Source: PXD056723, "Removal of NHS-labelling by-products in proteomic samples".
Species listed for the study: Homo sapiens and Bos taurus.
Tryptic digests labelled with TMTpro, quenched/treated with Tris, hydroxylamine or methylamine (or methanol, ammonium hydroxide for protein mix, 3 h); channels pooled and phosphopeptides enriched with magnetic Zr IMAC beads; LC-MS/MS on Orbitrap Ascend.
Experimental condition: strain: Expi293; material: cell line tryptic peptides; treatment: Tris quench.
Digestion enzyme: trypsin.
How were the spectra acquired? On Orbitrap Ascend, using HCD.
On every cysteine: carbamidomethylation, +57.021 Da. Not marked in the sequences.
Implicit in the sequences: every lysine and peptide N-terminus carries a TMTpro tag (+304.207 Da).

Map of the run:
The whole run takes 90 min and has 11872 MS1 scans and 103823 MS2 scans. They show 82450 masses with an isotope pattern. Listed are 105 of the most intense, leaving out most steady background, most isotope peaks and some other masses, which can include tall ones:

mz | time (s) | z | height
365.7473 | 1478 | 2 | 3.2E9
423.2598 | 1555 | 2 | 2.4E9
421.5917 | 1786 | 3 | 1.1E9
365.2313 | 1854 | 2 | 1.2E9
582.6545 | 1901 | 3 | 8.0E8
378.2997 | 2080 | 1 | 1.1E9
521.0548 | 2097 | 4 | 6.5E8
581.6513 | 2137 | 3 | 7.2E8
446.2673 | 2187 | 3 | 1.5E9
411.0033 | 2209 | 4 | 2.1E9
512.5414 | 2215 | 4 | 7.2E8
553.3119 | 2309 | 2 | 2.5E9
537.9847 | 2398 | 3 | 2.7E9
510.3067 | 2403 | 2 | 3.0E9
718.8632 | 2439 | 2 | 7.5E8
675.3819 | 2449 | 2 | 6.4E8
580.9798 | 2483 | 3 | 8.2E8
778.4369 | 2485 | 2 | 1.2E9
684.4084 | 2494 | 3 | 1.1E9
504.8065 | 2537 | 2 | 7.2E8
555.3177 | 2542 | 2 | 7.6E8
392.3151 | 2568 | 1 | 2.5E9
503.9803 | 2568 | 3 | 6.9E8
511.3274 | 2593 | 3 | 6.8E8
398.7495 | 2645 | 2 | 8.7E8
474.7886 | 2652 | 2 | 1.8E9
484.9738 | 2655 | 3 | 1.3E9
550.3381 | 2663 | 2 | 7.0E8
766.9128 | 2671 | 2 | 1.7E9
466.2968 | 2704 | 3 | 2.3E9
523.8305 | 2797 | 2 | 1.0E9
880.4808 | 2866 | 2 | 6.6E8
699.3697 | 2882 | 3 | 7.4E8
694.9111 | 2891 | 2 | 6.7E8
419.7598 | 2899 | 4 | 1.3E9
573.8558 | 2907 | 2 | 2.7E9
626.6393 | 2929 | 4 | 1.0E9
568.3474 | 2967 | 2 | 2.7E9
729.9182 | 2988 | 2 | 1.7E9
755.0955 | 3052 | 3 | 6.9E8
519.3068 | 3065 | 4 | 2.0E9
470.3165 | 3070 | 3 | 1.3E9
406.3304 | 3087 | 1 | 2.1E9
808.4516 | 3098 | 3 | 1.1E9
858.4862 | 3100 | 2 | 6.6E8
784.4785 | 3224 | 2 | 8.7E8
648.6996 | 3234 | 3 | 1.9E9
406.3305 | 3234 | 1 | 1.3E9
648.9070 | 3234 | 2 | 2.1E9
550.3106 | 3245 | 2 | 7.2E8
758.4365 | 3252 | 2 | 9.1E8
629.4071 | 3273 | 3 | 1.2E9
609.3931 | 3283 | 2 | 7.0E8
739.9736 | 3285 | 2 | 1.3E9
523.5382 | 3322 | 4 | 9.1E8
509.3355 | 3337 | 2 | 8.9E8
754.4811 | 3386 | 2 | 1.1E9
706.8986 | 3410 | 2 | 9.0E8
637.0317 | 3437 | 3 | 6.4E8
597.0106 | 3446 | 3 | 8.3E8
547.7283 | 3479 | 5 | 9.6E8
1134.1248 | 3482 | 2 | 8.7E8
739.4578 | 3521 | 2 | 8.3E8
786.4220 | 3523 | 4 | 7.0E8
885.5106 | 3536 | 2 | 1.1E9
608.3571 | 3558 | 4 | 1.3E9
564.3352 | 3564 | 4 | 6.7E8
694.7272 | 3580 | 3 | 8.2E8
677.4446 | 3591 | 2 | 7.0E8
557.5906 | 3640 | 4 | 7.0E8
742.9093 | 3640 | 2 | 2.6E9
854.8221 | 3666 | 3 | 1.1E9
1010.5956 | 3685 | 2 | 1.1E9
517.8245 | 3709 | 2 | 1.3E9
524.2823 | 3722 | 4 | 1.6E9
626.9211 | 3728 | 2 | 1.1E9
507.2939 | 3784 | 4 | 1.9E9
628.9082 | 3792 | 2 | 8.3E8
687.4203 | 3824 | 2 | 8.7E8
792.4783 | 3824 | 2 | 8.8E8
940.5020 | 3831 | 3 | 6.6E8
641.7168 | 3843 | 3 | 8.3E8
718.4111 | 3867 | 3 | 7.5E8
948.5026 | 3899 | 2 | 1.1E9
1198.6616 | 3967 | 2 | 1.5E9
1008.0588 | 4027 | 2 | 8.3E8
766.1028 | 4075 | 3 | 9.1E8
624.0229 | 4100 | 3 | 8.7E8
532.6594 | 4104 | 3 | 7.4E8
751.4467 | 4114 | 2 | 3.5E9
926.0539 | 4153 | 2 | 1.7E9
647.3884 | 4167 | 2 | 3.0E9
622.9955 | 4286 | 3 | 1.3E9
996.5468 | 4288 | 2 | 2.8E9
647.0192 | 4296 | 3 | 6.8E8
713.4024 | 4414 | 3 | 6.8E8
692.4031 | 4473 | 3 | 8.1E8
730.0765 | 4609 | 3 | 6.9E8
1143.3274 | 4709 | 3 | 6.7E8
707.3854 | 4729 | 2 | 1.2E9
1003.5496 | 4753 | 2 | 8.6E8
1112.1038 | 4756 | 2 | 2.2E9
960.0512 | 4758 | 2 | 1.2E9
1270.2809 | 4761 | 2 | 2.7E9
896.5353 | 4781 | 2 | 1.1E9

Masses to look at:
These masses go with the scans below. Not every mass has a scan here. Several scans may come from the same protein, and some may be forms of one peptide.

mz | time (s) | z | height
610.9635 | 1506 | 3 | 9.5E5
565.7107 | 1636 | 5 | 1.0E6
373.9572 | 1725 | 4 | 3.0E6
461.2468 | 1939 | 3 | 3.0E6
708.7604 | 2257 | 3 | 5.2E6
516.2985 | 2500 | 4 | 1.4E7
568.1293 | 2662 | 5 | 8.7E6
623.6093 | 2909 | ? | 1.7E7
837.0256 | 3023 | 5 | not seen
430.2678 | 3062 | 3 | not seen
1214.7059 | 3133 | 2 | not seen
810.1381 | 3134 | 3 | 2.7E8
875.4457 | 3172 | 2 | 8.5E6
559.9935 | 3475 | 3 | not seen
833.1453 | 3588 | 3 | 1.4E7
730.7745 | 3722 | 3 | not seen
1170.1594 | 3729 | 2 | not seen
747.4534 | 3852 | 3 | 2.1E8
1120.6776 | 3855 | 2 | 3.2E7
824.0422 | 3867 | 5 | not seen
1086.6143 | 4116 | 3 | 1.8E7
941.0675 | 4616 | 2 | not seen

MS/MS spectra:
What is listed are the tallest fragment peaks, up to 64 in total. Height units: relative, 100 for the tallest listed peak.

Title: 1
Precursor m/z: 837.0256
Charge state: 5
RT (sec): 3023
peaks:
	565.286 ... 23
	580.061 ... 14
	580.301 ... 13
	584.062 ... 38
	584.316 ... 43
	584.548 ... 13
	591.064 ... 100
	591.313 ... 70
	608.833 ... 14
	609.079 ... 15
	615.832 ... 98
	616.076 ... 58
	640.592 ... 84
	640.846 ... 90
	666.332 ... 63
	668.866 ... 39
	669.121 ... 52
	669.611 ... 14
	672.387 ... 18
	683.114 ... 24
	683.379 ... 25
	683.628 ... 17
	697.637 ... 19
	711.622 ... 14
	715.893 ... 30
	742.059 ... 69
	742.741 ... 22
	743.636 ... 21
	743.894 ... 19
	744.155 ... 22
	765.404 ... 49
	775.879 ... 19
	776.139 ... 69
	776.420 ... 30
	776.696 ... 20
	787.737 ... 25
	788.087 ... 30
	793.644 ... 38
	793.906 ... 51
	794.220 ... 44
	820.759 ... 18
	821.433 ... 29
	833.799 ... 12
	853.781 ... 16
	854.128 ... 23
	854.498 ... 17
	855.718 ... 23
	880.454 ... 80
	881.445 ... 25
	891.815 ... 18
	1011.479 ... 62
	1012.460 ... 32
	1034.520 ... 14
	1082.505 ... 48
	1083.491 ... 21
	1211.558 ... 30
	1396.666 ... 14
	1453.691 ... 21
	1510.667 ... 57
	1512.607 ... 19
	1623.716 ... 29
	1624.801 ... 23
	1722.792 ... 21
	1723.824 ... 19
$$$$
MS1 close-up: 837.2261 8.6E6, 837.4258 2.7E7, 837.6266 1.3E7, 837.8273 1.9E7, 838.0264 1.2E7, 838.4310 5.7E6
Best candidate: FRTERPVNSAALSPNYDHVVLGGGQEAMDVTTTSTR
Certainty: 60%
Other possibilities: none found
From: Eukaryotic translation initiation factor 3 subunit I (EIF3I, Q13347), if the peptide is right
Ions assigned: 565.286: y5, 666.332: y6, 765.404: y7, 821.433: b4-NH3, 880.454: y8, 1011.479: y9, 1082.505: y10, 1211.558: y11, 1510.667: y15, 1722.792: y17

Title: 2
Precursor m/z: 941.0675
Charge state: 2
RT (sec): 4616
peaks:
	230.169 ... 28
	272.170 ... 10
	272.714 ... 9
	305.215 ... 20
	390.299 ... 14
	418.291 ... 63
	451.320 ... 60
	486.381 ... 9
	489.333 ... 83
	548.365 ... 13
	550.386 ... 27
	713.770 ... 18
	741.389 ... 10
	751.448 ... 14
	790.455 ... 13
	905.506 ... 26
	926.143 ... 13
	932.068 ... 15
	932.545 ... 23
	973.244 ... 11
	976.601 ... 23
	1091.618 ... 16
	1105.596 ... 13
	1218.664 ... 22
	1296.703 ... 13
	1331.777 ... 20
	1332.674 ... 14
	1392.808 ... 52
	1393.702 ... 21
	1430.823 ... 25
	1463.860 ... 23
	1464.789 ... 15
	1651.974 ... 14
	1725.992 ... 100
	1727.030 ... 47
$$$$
Best candidate: LAPGFDAELIVK
Certainty: 99%
Other possibilities: none found
From: Peptidyl-prolyl cis-trans isomerase FKBP9 (FKBP9, O95302) (or a close relative)
Ions assigned: 305.215: whole tag, 390.299: a1, 418.291: b1, 451.320: y1, 489.333: b2, 550.386: y2, 905.506: b6, 932.068: p-H2O 2+, 932.545: p-NH3 2+, 1105.596: b8, 1218.664: b9, 1331.777: b10, 1392.808: y10, 1430.823: b11, 1463.860: y11

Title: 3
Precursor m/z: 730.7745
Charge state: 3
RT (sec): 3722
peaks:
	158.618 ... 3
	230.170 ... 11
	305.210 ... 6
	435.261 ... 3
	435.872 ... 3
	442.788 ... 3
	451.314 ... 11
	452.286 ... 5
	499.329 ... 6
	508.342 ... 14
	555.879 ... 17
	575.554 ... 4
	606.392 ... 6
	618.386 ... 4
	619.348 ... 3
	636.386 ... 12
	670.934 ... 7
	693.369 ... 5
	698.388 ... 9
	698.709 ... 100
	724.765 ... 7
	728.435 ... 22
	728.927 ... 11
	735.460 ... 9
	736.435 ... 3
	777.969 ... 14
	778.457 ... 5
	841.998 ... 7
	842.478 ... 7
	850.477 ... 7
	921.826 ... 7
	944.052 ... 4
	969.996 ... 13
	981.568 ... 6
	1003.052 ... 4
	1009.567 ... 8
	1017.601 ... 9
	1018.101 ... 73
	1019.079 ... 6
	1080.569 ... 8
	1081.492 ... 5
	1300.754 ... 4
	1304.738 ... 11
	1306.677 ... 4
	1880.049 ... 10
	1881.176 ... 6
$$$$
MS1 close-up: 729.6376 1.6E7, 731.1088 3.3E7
Best candidate: FKLITEDVQGK
Certainty: 99%
Other possibilities: none found
From: Small ribosomal subunit protein eS1 (RPS3A, P61247)
Ions assigned: 305.210: whole tag, 442.788: b2 2+, 451.314: y1, 452.286: b1, 499.329: b3 2+, 508.342: y2, 555.879: b4 2+, 606.392: b5 2+, 618.386: y3-H2O, 636.386: y3, 670.934: b6 2+, 724.765: p-H2O 3+, 728.435: b7 2+, 735.460: y4, 777.969: b8 2+, 841.998: b9 2+, 850.477: y5, 1080.569: y7

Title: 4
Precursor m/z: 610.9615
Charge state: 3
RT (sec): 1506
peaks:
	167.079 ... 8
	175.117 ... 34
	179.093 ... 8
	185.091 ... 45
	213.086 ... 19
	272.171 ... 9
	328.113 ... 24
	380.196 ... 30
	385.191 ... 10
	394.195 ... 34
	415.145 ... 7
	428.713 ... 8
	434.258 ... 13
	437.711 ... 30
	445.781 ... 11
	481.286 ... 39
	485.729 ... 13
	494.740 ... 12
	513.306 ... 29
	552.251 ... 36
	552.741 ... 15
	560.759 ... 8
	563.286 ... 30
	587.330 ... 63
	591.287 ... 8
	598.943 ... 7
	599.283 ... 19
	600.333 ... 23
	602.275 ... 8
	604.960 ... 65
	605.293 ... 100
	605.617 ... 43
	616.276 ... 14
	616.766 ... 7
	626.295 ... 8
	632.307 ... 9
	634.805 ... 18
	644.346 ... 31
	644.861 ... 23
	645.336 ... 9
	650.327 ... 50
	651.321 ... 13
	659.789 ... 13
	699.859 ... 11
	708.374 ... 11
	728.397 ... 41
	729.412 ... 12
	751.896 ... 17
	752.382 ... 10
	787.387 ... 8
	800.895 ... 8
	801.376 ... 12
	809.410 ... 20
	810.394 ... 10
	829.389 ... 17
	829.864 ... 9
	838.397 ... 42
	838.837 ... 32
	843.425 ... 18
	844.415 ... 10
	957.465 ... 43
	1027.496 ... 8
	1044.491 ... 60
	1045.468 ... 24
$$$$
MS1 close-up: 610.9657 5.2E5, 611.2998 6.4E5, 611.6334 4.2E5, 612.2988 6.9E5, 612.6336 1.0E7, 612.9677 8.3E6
Best candidate: EESHSNDQSPQIR
Certainty: 99%
Other possibilities: none found
From: Echinoderm microtubule-associated protein-like 4 (EML4, Q9HC35)
Ions assigned: 167.079: int. SP-H2O, 175.117: y1, 185.091: int. SP, 385.191: b4-H2O 2+, 394.195: b4 2+, 428.713: b5-H2O 2+, 434.258: b1, 437.711: b5 2+, 485.729: b6-H2O 2+, 494.740: b6 2+, 513.306: y4, 552.251: b7 2+, 563.286: b2, 591.287: y10 2+, 600.333: y5, 604.960: p-H2O 3+, 605.293: p-NH3 3+, 616.276: b8 2+, 626.295: y11-NH3 2+, 632.307: b3-H2O, 634.805: y11 2+, 650.327: b3, 659.789: b9 2+, 728.397: y6, 787.387: b4, 843.425: y7, 957.465: y8, 1044.491: y9

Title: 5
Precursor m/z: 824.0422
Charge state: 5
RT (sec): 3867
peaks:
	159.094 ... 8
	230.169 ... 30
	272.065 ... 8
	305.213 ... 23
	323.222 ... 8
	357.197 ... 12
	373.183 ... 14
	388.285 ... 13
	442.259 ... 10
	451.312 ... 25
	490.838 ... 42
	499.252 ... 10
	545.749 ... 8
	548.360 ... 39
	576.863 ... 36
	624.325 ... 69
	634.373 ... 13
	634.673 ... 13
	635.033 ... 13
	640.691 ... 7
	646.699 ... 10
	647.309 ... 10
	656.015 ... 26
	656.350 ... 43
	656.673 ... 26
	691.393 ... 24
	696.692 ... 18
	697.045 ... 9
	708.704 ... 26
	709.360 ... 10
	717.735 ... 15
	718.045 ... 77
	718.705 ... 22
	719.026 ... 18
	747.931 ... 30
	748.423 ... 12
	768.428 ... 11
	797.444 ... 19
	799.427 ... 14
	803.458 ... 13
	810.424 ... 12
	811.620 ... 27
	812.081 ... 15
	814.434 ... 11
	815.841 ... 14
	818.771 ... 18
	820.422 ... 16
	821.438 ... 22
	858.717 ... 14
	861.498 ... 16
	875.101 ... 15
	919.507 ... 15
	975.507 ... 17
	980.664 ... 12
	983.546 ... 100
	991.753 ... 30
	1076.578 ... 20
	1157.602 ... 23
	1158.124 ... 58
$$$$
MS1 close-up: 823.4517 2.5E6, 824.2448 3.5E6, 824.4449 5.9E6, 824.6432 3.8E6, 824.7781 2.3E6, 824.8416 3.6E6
Best candidate: unknown

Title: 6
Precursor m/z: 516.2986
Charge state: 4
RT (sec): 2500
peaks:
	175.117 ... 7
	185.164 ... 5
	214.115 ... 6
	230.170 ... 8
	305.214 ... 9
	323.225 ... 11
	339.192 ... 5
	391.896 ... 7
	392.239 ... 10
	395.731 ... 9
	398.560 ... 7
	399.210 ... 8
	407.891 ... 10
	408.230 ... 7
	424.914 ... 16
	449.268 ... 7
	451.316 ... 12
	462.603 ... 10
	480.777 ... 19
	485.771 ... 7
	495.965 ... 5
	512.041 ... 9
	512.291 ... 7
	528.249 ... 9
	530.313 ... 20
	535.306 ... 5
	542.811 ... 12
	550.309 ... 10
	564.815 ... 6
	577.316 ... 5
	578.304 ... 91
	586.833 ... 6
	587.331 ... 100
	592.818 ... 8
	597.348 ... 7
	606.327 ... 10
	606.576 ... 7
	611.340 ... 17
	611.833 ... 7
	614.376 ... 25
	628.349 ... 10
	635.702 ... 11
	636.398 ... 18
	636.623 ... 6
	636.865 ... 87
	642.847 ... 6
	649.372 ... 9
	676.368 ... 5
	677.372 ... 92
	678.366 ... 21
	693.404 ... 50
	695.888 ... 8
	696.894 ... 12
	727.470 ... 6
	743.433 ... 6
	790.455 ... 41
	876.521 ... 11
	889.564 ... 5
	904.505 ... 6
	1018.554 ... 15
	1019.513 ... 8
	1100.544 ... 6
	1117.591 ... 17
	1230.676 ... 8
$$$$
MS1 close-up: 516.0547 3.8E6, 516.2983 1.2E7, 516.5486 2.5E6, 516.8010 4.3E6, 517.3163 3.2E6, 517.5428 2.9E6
Best candidate: SGEVLVNVKEHSR
Certainty: 99%
Other possibilities: none found
From: Eukaryotic translation initiation factor 3 subunit I (EIF3I, Q13347)
Ions assigned: 175.117: y1, 214.115: int. VN, 305.214: whole tag, 391.896: y7 3+, 392.239: b1, 399.210: y3, 424.914: y8 3+, 449.268: b2, 462.603: y9 3+, 480.777: y5 2+, 512.041: p-NH3 4+, 512.291: p-NH3 4+ 13C, 528.249: y4, 530.313: y6 2+, 550.309: a3, 578.304: b3, 587.331: y7 2+, 628.349: y8-NH3 2+, 636.865: y8 2+, 677.372: b4, 693.404: y9 2+, 790.455: b5

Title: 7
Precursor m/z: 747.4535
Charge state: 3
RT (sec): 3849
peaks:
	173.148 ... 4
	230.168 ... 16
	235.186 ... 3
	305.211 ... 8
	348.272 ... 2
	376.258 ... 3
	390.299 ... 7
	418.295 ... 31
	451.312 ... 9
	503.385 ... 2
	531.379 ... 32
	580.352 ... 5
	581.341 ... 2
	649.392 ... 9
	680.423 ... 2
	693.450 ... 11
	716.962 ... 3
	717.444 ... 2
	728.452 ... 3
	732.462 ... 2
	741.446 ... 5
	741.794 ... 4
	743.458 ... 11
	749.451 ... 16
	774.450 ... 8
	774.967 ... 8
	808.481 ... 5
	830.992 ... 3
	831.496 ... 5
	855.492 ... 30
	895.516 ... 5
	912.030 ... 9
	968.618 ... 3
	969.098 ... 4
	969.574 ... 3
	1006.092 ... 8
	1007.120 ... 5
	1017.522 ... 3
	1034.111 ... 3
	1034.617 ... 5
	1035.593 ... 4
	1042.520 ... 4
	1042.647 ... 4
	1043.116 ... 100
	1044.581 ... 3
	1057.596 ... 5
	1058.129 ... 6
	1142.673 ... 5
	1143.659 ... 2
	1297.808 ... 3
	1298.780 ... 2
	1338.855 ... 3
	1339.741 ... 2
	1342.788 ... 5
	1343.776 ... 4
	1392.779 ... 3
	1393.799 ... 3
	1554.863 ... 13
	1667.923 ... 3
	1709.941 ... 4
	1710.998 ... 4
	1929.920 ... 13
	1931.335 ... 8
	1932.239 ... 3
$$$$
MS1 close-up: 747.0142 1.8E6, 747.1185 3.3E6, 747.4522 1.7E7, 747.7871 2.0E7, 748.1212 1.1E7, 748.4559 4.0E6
Best candidate: LIPDSIGKDIEK
Certainty: 99%
Other possibilities: none found
From: Small ribosomal subunit protein eS1 (RPS3A, P61247)
Ions assigned: 305.211: whole tag, 390.299: a1, 418.295: b1, 451.312: y1, 503.385: a2, 531.379: b2, 580.352: y2, 649.392: y6 2+, 693.450: y3, 716.962: b8 2+, 741.446: p-H2O 3+, 741.794: p-NH3 3+, 743.458: b4, 749.451: y8 2+, 774.450: b9 2+, 808.481: y4, 830.992: b10 2+, 831.496: b10 2+ 13C, 855.492: y10 2+, 895.516: b11 2+, 912.030: y11 2+, 1297.808: y6

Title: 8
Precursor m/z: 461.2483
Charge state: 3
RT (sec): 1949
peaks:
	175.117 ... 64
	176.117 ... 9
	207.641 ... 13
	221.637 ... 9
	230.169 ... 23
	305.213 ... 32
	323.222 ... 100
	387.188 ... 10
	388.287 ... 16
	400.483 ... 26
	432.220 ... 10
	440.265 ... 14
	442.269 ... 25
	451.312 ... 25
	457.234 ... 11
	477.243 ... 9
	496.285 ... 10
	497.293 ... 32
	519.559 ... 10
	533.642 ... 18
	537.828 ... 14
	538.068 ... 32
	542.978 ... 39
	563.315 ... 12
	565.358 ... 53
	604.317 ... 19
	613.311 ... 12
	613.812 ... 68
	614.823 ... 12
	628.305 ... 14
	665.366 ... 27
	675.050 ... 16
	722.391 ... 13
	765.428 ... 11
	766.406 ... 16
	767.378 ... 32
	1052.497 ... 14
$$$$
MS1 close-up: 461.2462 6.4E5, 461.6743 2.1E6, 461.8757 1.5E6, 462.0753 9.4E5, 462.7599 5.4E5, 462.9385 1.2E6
Best candidate: none found

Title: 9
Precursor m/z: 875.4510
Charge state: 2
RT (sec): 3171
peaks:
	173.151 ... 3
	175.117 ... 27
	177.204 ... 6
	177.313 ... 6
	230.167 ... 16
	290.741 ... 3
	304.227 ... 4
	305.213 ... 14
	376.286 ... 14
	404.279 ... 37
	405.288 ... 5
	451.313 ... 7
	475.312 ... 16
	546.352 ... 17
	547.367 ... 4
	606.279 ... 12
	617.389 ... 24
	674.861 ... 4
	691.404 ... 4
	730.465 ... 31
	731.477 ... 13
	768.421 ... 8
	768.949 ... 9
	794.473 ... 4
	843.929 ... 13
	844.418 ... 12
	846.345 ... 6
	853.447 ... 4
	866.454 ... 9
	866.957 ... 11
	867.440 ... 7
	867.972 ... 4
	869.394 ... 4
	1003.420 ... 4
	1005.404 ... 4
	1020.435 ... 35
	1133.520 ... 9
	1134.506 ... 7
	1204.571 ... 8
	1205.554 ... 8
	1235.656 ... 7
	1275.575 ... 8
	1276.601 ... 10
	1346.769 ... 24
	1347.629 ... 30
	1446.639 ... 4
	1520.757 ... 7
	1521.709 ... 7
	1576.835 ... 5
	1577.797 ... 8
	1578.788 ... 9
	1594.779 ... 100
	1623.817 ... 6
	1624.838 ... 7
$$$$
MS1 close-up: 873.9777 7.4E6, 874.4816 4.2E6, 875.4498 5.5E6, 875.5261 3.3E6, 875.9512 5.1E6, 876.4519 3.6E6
Best candidate: VAAALPGMESTQDR
Certainty: 99%
Other possibilities: none found
From: Ras-related protein Rab-6A (RAB6A, P20340)
Ions assigned: 175.117: y1, 305.213: whole tag, 376.286: a1, 404.279: b1, 475.312: b2, 546.352: b3, 606.279: y5, 617.389: b4, 730.465: b5, 866.454: p-H2O 2+, 866.957: p-H2O 2+ 13C, 1003.420: y9-NH3, 1020.435: y9, 1133.520: y10, 1204.571: y11, 1275.575: y12

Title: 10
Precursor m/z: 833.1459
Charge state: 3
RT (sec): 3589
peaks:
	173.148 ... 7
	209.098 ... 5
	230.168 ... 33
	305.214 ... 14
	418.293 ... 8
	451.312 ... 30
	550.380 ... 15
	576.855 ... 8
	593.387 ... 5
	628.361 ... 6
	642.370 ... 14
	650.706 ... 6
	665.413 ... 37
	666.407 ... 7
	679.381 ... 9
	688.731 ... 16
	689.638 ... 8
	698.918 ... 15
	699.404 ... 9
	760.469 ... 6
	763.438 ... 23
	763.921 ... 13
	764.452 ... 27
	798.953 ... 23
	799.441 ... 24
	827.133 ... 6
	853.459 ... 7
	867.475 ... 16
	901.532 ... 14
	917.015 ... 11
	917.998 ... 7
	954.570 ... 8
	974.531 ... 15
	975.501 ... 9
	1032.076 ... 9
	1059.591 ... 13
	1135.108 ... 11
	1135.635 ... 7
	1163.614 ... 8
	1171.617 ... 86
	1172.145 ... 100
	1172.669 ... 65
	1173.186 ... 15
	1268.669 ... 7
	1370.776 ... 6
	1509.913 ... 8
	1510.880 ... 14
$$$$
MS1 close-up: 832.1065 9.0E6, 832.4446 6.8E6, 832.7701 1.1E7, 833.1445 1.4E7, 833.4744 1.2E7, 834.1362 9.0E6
Best candidate: KWQTMIEAHVDVK
Certainty: 99%
Other possibilities: none found
From: Small ribosomal subunit protein eS1 (RPS3A, P61247)
Ions assigned: 305.214: whole tag, 451.312: y1, 550.380: y2, 576.855: b4 2+, 642.370: b5 2+, 665.413: y3, 698.918: b6 2+, 763.438: b7 2+, 798.953: b8 2+, 827.133: p-H2O 3+, 867.475: b9 2+, 901.532: y5, 917.015: b10 2+, 954.570: y6-H2O, 974.531: b11 2+

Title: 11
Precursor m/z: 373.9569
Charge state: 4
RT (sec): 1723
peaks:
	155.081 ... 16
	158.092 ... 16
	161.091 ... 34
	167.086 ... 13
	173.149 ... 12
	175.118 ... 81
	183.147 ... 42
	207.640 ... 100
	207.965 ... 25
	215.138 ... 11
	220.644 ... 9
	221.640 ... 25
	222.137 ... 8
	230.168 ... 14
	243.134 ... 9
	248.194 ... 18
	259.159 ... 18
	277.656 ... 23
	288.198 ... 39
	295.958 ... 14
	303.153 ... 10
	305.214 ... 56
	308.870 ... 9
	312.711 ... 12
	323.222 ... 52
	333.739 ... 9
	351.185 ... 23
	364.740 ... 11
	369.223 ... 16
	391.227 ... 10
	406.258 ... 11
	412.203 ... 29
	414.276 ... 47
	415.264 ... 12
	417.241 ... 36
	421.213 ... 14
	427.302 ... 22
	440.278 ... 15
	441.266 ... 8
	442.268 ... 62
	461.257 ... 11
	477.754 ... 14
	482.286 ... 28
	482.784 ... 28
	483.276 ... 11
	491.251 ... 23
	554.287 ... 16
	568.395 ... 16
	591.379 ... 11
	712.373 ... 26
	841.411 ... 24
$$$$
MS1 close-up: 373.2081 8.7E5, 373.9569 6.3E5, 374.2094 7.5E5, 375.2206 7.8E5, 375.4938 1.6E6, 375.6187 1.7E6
Best candidate: HPLEGTHELR
Certainty: 99%
Other possibilities: none found
From: Zinc finger CCCH domain-containing protein 7A (ZC3H7A, Q8IWR0)
Ions assigned: 158.092: y1-NH3, 175.118: y1, 215.138: int. LE-CO, 221.640: b1 2+, 243.134: int. LE, 277.656: y4 2+, 288.198: y2, 305.214: whole tag, 351.185: y9 3+, 391.227: b4 2+, 412.203: y7-H2O 2+, 414.276: a1, 417.241: y3, 421.213: y7 2+, 442.268: b1, 461.257: b6-H2O 2+, 477.754: y8 2+, 712.373: y6, 841.411: y7

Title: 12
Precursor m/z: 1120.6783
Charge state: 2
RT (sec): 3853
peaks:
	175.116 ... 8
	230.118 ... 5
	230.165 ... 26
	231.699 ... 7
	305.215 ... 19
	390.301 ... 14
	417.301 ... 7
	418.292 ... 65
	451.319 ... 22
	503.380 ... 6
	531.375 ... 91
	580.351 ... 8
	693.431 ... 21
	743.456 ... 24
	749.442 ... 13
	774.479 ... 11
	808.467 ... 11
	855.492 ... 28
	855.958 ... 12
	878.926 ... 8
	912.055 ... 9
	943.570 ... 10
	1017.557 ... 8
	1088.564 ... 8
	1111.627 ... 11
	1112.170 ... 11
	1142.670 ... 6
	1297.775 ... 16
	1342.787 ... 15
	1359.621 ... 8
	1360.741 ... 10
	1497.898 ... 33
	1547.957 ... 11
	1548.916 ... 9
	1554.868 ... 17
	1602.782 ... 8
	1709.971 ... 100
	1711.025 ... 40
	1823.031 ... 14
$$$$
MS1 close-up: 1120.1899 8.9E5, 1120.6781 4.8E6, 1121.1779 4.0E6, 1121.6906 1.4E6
Same neutral mass as scan 7, in a different charge state and at about the same time. Shared peaks include scan 7's b1, b2, b4, y1, y2, y4, y8 2+ and y10 2+.
Best candidate: LIPDSIGKDIEK
Certainty: 99%
Other possibilities: none found
From: Small ribosomal subunit protein eS1 (RPS3A, P61247)
Ions assigned: 390.301: a1, 418.292: b1, 451.319: y1, 503.380: a2, 531.375: b2, 580.351: y2, 693.431: y3, 743.456: b4, 749.442: y8 2+, 774.479: b9 2+, 808.467: y4, 855.492: y10 2+, 912.055: y11 2+, 943.570: b6, 1112.170: p-NH3 2+, 1297.775: y6, 1497.898: y8, 1547.957: b9, 1709.971: y10, 1823.031: y11

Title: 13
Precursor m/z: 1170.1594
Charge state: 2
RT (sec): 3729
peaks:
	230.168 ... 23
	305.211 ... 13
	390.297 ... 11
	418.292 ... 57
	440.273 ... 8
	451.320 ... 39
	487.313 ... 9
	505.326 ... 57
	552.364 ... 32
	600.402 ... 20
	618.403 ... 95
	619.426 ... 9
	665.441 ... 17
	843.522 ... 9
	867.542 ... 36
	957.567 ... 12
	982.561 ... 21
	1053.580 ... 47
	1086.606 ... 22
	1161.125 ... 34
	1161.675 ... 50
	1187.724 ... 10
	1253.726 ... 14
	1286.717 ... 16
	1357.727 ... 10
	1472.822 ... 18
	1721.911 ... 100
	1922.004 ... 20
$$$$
Best candidate: LSLPQNETVADTTLTK
Certainty: 99%
Other possibilities: none found
From: Echinoderm microtubule-associated protein-like 4 (EML4, Q9HC35)
Ions assigned: 305.211: whole tag, 390.297: a1, 418.292: b1, 451.320: y1, 487.313: b2-H2O, 505.326: b2, 552.364: y2, 600.402: b3-H2O, 618.403: b3, 665.441: y3, 843.522: b5, 867.542: y5, 957.567: b6, 982.561: y6, 1086.606: b7, 1161.675: p-NH3 2+, 1253.726: y9, 1286.717: b9, 1721.911: y13, 1922.004: y15

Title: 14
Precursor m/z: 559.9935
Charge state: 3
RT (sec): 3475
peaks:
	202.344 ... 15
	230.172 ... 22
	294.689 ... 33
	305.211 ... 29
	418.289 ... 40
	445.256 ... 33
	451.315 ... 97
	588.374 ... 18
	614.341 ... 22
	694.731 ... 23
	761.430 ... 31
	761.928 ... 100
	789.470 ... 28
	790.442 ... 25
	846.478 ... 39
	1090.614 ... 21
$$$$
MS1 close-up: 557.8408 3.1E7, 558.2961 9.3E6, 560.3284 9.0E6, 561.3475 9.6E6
Best candidate: ILEEGPFHK
Certainty: 98%
Other possibilities: none found
From: Schlafen family member 11 (SLFN11, Q7Z7L1)
Ions assigned: 294.689: y2 2+, 305.211: whole tag, 418.289: b1, 445.256: y5 2+, 451.315: y1, 588.374: y2, 614.341: b8 2+, 789.470: b4, 846.478: b5, 1090.614: b7

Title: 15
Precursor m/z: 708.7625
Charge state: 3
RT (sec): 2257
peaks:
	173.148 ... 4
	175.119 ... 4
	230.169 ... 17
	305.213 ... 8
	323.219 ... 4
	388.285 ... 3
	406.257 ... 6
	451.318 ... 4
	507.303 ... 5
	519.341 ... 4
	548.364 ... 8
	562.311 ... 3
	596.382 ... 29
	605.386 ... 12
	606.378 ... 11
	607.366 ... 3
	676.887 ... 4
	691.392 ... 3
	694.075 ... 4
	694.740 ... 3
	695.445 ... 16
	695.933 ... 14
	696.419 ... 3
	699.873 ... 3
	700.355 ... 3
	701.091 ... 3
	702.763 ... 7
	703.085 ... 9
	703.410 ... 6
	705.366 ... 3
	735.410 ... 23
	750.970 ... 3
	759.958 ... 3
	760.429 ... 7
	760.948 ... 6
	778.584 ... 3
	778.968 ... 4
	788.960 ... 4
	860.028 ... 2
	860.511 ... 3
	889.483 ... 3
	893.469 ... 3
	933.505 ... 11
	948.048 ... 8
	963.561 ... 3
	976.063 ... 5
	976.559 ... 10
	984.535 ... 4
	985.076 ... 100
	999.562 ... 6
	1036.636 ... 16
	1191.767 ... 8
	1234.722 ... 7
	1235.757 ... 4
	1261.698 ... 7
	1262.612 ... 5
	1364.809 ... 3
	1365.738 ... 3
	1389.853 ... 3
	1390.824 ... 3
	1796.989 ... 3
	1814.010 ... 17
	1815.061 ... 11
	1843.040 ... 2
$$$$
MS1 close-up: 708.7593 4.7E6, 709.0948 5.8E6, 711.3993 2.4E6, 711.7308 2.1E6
Best candidate: TTVEPTPGKGPK
Certainty: 99%
Other possibilities: none found
From: Echinoderm microtubule-associated protein-like 4 (EML4, Q9HC35)
Ions assigned: 305.213: whole tag, 406.257: b1, 451.318: y1, 507.303: b2, 519.341: y4 2+, 548.364: y2, 596.382: y6 2+, 605.386: y3, 606.378: b3, 695.445: y8 2+, 702.763: p-H2O 3+, 703.085: p-NH3 3+, 735.410: b4, 750.970: y9-H2O 2+, 759.958: y9 2+, 760.429: b9 2+, 788.960: b10 2+, 860.028: y11 2+, 933.505: b6, 1191.767: y6, 1389.853: y8

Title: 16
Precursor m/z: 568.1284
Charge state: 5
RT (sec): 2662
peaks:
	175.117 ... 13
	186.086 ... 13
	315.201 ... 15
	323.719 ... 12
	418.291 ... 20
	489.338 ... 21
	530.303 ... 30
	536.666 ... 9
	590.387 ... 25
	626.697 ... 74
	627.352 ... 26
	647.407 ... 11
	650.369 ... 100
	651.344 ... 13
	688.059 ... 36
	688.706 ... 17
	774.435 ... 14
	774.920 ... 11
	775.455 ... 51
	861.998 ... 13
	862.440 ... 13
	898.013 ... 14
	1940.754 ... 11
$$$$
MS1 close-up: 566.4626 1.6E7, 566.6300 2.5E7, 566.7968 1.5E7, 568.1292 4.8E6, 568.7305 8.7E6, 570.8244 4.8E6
Best candidate: IATGQIAGVDKDGRPLQPHVR
Certainty: 90%
Other possibilities: none found
From: Echinoderm microtubule-associated protein-like 4 (EML4, Q9HC35)
Ions assigned: 175.117: y1, 186.086: int. GQ, 418.291: b1, 489.338: b2, 530.303: y9 2+, 590.387: b3, 626.697: y14 3+, 647.407: b4, 650.369: y15 3+, 688.059: y16 3+, 775.455: b5

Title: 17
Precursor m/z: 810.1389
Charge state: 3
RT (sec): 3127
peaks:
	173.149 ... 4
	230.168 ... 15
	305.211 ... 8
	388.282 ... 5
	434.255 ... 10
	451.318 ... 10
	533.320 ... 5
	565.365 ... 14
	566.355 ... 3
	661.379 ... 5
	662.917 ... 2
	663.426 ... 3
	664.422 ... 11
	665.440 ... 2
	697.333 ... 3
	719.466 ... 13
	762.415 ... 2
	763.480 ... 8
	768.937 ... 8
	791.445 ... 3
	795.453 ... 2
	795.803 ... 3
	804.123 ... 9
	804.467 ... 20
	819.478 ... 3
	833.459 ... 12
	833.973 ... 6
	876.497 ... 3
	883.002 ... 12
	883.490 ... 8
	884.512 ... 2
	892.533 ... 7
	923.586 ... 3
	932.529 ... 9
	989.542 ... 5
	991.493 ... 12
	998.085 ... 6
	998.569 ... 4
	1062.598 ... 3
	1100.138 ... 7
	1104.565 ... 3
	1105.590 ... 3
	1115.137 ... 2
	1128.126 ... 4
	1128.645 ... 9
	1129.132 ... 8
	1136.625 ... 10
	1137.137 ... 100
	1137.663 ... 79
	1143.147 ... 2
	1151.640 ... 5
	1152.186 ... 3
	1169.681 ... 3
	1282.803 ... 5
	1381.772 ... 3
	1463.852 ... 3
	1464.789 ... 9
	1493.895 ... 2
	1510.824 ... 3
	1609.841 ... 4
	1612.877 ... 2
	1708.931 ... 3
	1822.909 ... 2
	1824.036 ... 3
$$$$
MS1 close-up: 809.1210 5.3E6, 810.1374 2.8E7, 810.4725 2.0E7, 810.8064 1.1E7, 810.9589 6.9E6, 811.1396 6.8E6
Best candidate: EVQTNDLKEVVNK
Certainty: 99%
Other possibilities: none found
From: Small ribosomal subunit protein eS1 (RPS3A, P61247)
Ions assigned: 305.211: whole tag, 434.255: b1, 451.318: y1, 533.320: b2, 565.365: y2, 661.379: b3, 662.917: y6 2+, 664.422: y3, 719.466: y7 2+, 762.415: b4, 763.480: y4, 768.937: b8 2+, 804.123: p-H2O 3+, 804.467: p-NH3 3+, 833.459: b9 2+, 883.002: b10 2+, 884.512: y10 2+, 892.533: y5, 932.529: b11 2+, 989.542: b12 2+, 991.493: b6, 998.085: y12 2+, 1104.565: b7

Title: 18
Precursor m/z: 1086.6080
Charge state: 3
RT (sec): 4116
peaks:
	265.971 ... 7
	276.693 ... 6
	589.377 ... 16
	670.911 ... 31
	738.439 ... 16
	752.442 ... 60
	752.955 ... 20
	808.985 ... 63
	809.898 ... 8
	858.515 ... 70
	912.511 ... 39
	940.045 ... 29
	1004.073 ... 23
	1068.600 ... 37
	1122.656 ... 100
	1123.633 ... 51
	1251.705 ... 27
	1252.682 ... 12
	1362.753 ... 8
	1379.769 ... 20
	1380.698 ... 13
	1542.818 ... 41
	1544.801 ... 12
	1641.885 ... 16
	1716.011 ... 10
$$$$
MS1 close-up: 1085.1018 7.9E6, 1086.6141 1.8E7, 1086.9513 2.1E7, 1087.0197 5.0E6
Best candidate: KLAQQYYLVYQEPIPTAQLVQR
Certainty: 90%
Other possibilities: none found
From: Proteasome subunit alpha type-2 (PSMA2, P25787)
Ions assigned: 589.377: b5 2+, 670.911: b6 2+, 752.442: b7 2+, 808.985: b8 2+, 858.515: b9 2+, 912.511: y8, 940.045: b10 2+, 1004.073: b11 2+, 1068.600: b12 2+, 1122.656: y10, 1251.705: y11, 1362.753: y12-NH3, 1379.769: y12, 1542.818: y13, 1641.885: y14, 1716.011: b9

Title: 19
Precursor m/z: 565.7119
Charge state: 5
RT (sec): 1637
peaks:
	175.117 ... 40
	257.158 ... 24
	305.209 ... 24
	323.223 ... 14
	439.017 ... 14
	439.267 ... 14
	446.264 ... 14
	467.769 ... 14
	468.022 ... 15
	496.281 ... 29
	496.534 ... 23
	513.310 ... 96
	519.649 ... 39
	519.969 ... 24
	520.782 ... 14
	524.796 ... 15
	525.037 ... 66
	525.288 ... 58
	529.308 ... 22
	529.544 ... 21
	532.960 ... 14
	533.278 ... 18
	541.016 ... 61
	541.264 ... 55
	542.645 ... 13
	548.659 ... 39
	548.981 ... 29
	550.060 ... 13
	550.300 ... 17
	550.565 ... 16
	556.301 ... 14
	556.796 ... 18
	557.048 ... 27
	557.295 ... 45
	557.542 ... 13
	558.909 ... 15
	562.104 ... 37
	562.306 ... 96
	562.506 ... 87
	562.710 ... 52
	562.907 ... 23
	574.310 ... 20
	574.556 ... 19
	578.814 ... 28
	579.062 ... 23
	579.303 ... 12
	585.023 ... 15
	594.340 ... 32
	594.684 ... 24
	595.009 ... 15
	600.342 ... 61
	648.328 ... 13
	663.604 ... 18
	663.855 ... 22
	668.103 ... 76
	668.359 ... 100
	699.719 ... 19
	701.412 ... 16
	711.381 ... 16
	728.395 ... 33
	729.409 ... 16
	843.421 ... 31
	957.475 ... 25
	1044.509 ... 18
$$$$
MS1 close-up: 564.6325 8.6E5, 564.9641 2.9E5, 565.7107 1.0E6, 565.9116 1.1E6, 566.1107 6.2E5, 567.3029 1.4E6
Against scan 4, this peptide measures about 993.66 Da heavier. The peaks in common include scan 4's y1, y4, y5, y6, y7, y8 and y9.
Best candidate: EKKEESHSNDQSPQIR
Certainty: 99%
Other possibilities: none found
From: Echinoderm microtubule-associated protein-like 4 (EML4, Q9HC35)
Ions assigned: 175.117: y1, 257.158: y4 2+, 496.281: y4-NH3, 513.310: y4, 519.649: b5 3+, 548.659: b6 3+, 562.104: p-H2O 5+, 562.306: p-NH3 5+, 562.506: p-NH3 5+ 13C, 562.710: p-NH3 5+ 13C2, 562.907: p-NH3 5+ 13C3, 594.340: b7 3+, 600.342: y5, 699.719: b10 3+, 711.381: y6-NH3, 728.395: y6, 843.421: y7, 957.475: y8, 1044.509: y9

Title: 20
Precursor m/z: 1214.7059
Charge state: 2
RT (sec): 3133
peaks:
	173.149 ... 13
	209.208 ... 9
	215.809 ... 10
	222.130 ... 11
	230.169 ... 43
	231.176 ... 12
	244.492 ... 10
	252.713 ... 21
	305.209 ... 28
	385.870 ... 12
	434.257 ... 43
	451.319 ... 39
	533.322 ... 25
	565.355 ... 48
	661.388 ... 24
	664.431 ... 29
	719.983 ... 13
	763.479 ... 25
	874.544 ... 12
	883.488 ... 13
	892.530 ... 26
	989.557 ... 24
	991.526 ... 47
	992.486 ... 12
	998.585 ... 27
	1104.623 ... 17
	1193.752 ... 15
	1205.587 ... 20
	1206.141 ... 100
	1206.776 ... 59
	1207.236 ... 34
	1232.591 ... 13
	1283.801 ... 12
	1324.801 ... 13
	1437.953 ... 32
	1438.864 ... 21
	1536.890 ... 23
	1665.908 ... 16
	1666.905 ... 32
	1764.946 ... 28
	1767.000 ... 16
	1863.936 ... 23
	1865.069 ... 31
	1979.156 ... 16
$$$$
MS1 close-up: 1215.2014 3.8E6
The same neutral mass as scan 17, at another charge and at about the same time. Recurring here: scan 17's b1, b2, b3, b12 2+, y1, y2, y3 and y5.
Best candidate: EVQTNDLKEVVNK
Certainty: 99%
Other possibilities: none found
From: Small ribosomal subunit protein eS1 (RPS3A, P61247)
Ions assigned: 434.257: b1, 451.319: y1, 533.322: b2, 565.355: y2, 661.388: b3, 664.431: y3, 874.544: y5-H2O, 892.530: y5, 989.557: b12 2+, 1437.953: y7, 1536.890: b8, 1665.908: b9

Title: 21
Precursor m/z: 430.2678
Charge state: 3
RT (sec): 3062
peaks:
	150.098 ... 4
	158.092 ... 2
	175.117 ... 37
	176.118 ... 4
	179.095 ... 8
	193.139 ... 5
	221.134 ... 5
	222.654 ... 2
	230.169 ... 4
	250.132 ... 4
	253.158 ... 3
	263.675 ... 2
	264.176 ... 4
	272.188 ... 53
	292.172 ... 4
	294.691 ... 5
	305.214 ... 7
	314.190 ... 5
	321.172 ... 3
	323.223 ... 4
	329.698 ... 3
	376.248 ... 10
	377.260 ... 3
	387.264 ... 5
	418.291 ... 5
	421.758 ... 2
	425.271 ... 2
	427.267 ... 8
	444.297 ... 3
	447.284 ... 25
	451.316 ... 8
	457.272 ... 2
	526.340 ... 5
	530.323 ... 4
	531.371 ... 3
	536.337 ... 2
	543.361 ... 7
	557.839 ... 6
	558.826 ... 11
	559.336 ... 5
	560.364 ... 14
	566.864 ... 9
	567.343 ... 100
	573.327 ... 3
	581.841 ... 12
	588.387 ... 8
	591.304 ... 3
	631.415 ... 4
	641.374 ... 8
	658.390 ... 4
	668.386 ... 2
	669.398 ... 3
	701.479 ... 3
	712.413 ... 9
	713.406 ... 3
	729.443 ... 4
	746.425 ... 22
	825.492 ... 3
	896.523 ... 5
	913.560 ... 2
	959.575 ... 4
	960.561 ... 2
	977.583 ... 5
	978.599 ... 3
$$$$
Best candidate: AALADVLRR
Certainty: 99%
Other possibilities: none found
From: Echinoderm microtubule-associated protein-like 4 (EML4, Q9HC35)
Ions assigned: 158.092: y1-NH3, 175.117: y1, 176.118: y1 13C, 222.654: y3 2+, 263.675: y4-NH3 2+, 272.188: y4 2+, 314.190: y2-NH3, 329.698: y5 2+, 376.248: b1, 421.758: y7 2+, 427.267: y3-NH3, 444.297: y3, 447.284: b2, 457.272: y8 2+, 526.340: y4-NH3, 543.361: y4, 557.839: b8 2+, 560.364: b3, 631.415: b4, 641.374: y5-NH3, 658.390: y5, 712.413: y6-NH3, 729.443: y6, 746.425: b5, 825.492: y7-NH3, 896.523: y8-NH3, 913.560: y8

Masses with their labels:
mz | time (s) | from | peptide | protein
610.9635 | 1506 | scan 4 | EESHSNDQSPQIR | EML4
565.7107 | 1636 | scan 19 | EKKEESHSNDQSPQIR | EML4
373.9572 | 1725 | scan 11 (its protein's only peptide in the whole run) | HPLEGTHELR | ZC3H7A (rests on one peptide)
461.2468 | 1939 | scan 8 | unknown | -
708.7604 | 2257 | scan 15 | TTVEPTPGKGPK | EML4
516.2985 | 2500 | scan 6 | SGEVLVNVKEHSR | EIF3I
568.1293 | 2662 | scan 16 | IATGQIAGVDKDGRPLQPHVR | EML4
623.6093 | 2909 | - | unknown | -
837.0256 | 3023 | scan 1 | FRTERPVNSAALSPNYDHVVLGGGQEAMDVTTTSTR (uncertain) | EIF3I, if the peptide is right
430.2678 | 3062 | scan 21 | AALADVLRR | EML4
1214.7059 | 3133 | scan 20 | EVQTNDLKEVVNK | RPS3A
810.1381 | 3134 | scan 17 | EVQTNDLKEVVNK | RPS3A
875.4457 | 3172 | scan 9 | VAAALPGMESTQDR | RAB6A
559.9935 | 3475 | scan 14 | ILEEGPFHK | SLFN11
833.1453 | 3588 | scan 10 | KWQTMIEAHVDVK | RPS3A
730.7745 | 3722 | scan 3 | FKLITEDVQGK | RPS3A
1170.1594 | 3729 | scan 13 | LSLPQNETVADTTLTK | EML4
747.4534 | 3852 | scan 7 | LIPDSIGKDIEK | RPS3A
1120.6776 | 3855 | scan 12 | LIPDSIGKDIEK | RPS3A
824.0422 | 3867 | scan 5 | unknown | -
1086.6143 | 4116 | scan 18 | KLAQQYYLVYQEPIPTAQLVQR | PSMA2
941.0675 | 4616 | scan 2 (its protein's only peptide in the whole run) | LAPGFDAELIVK | FKBP9 (or a close relative) (rests on one peptide)

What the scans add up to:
- Scans 3, 7, 10, 12, 17 and 20: 4 peptides of Small ribosomal subunit protein eS1 (RPS3A, P61247). These scans cover residues 84-94, 116-128 and 175-199 of its 264 residues.
- Scans 4, 13, 15, 16, 19 and 21: 6 peptides of Echinoderm microtubule-associated protein-like 4 (EML4, Q9HC35). These scans cover residues 43-51, 127-142, 324-344, 485-496 and 868-883 of its 981 residues.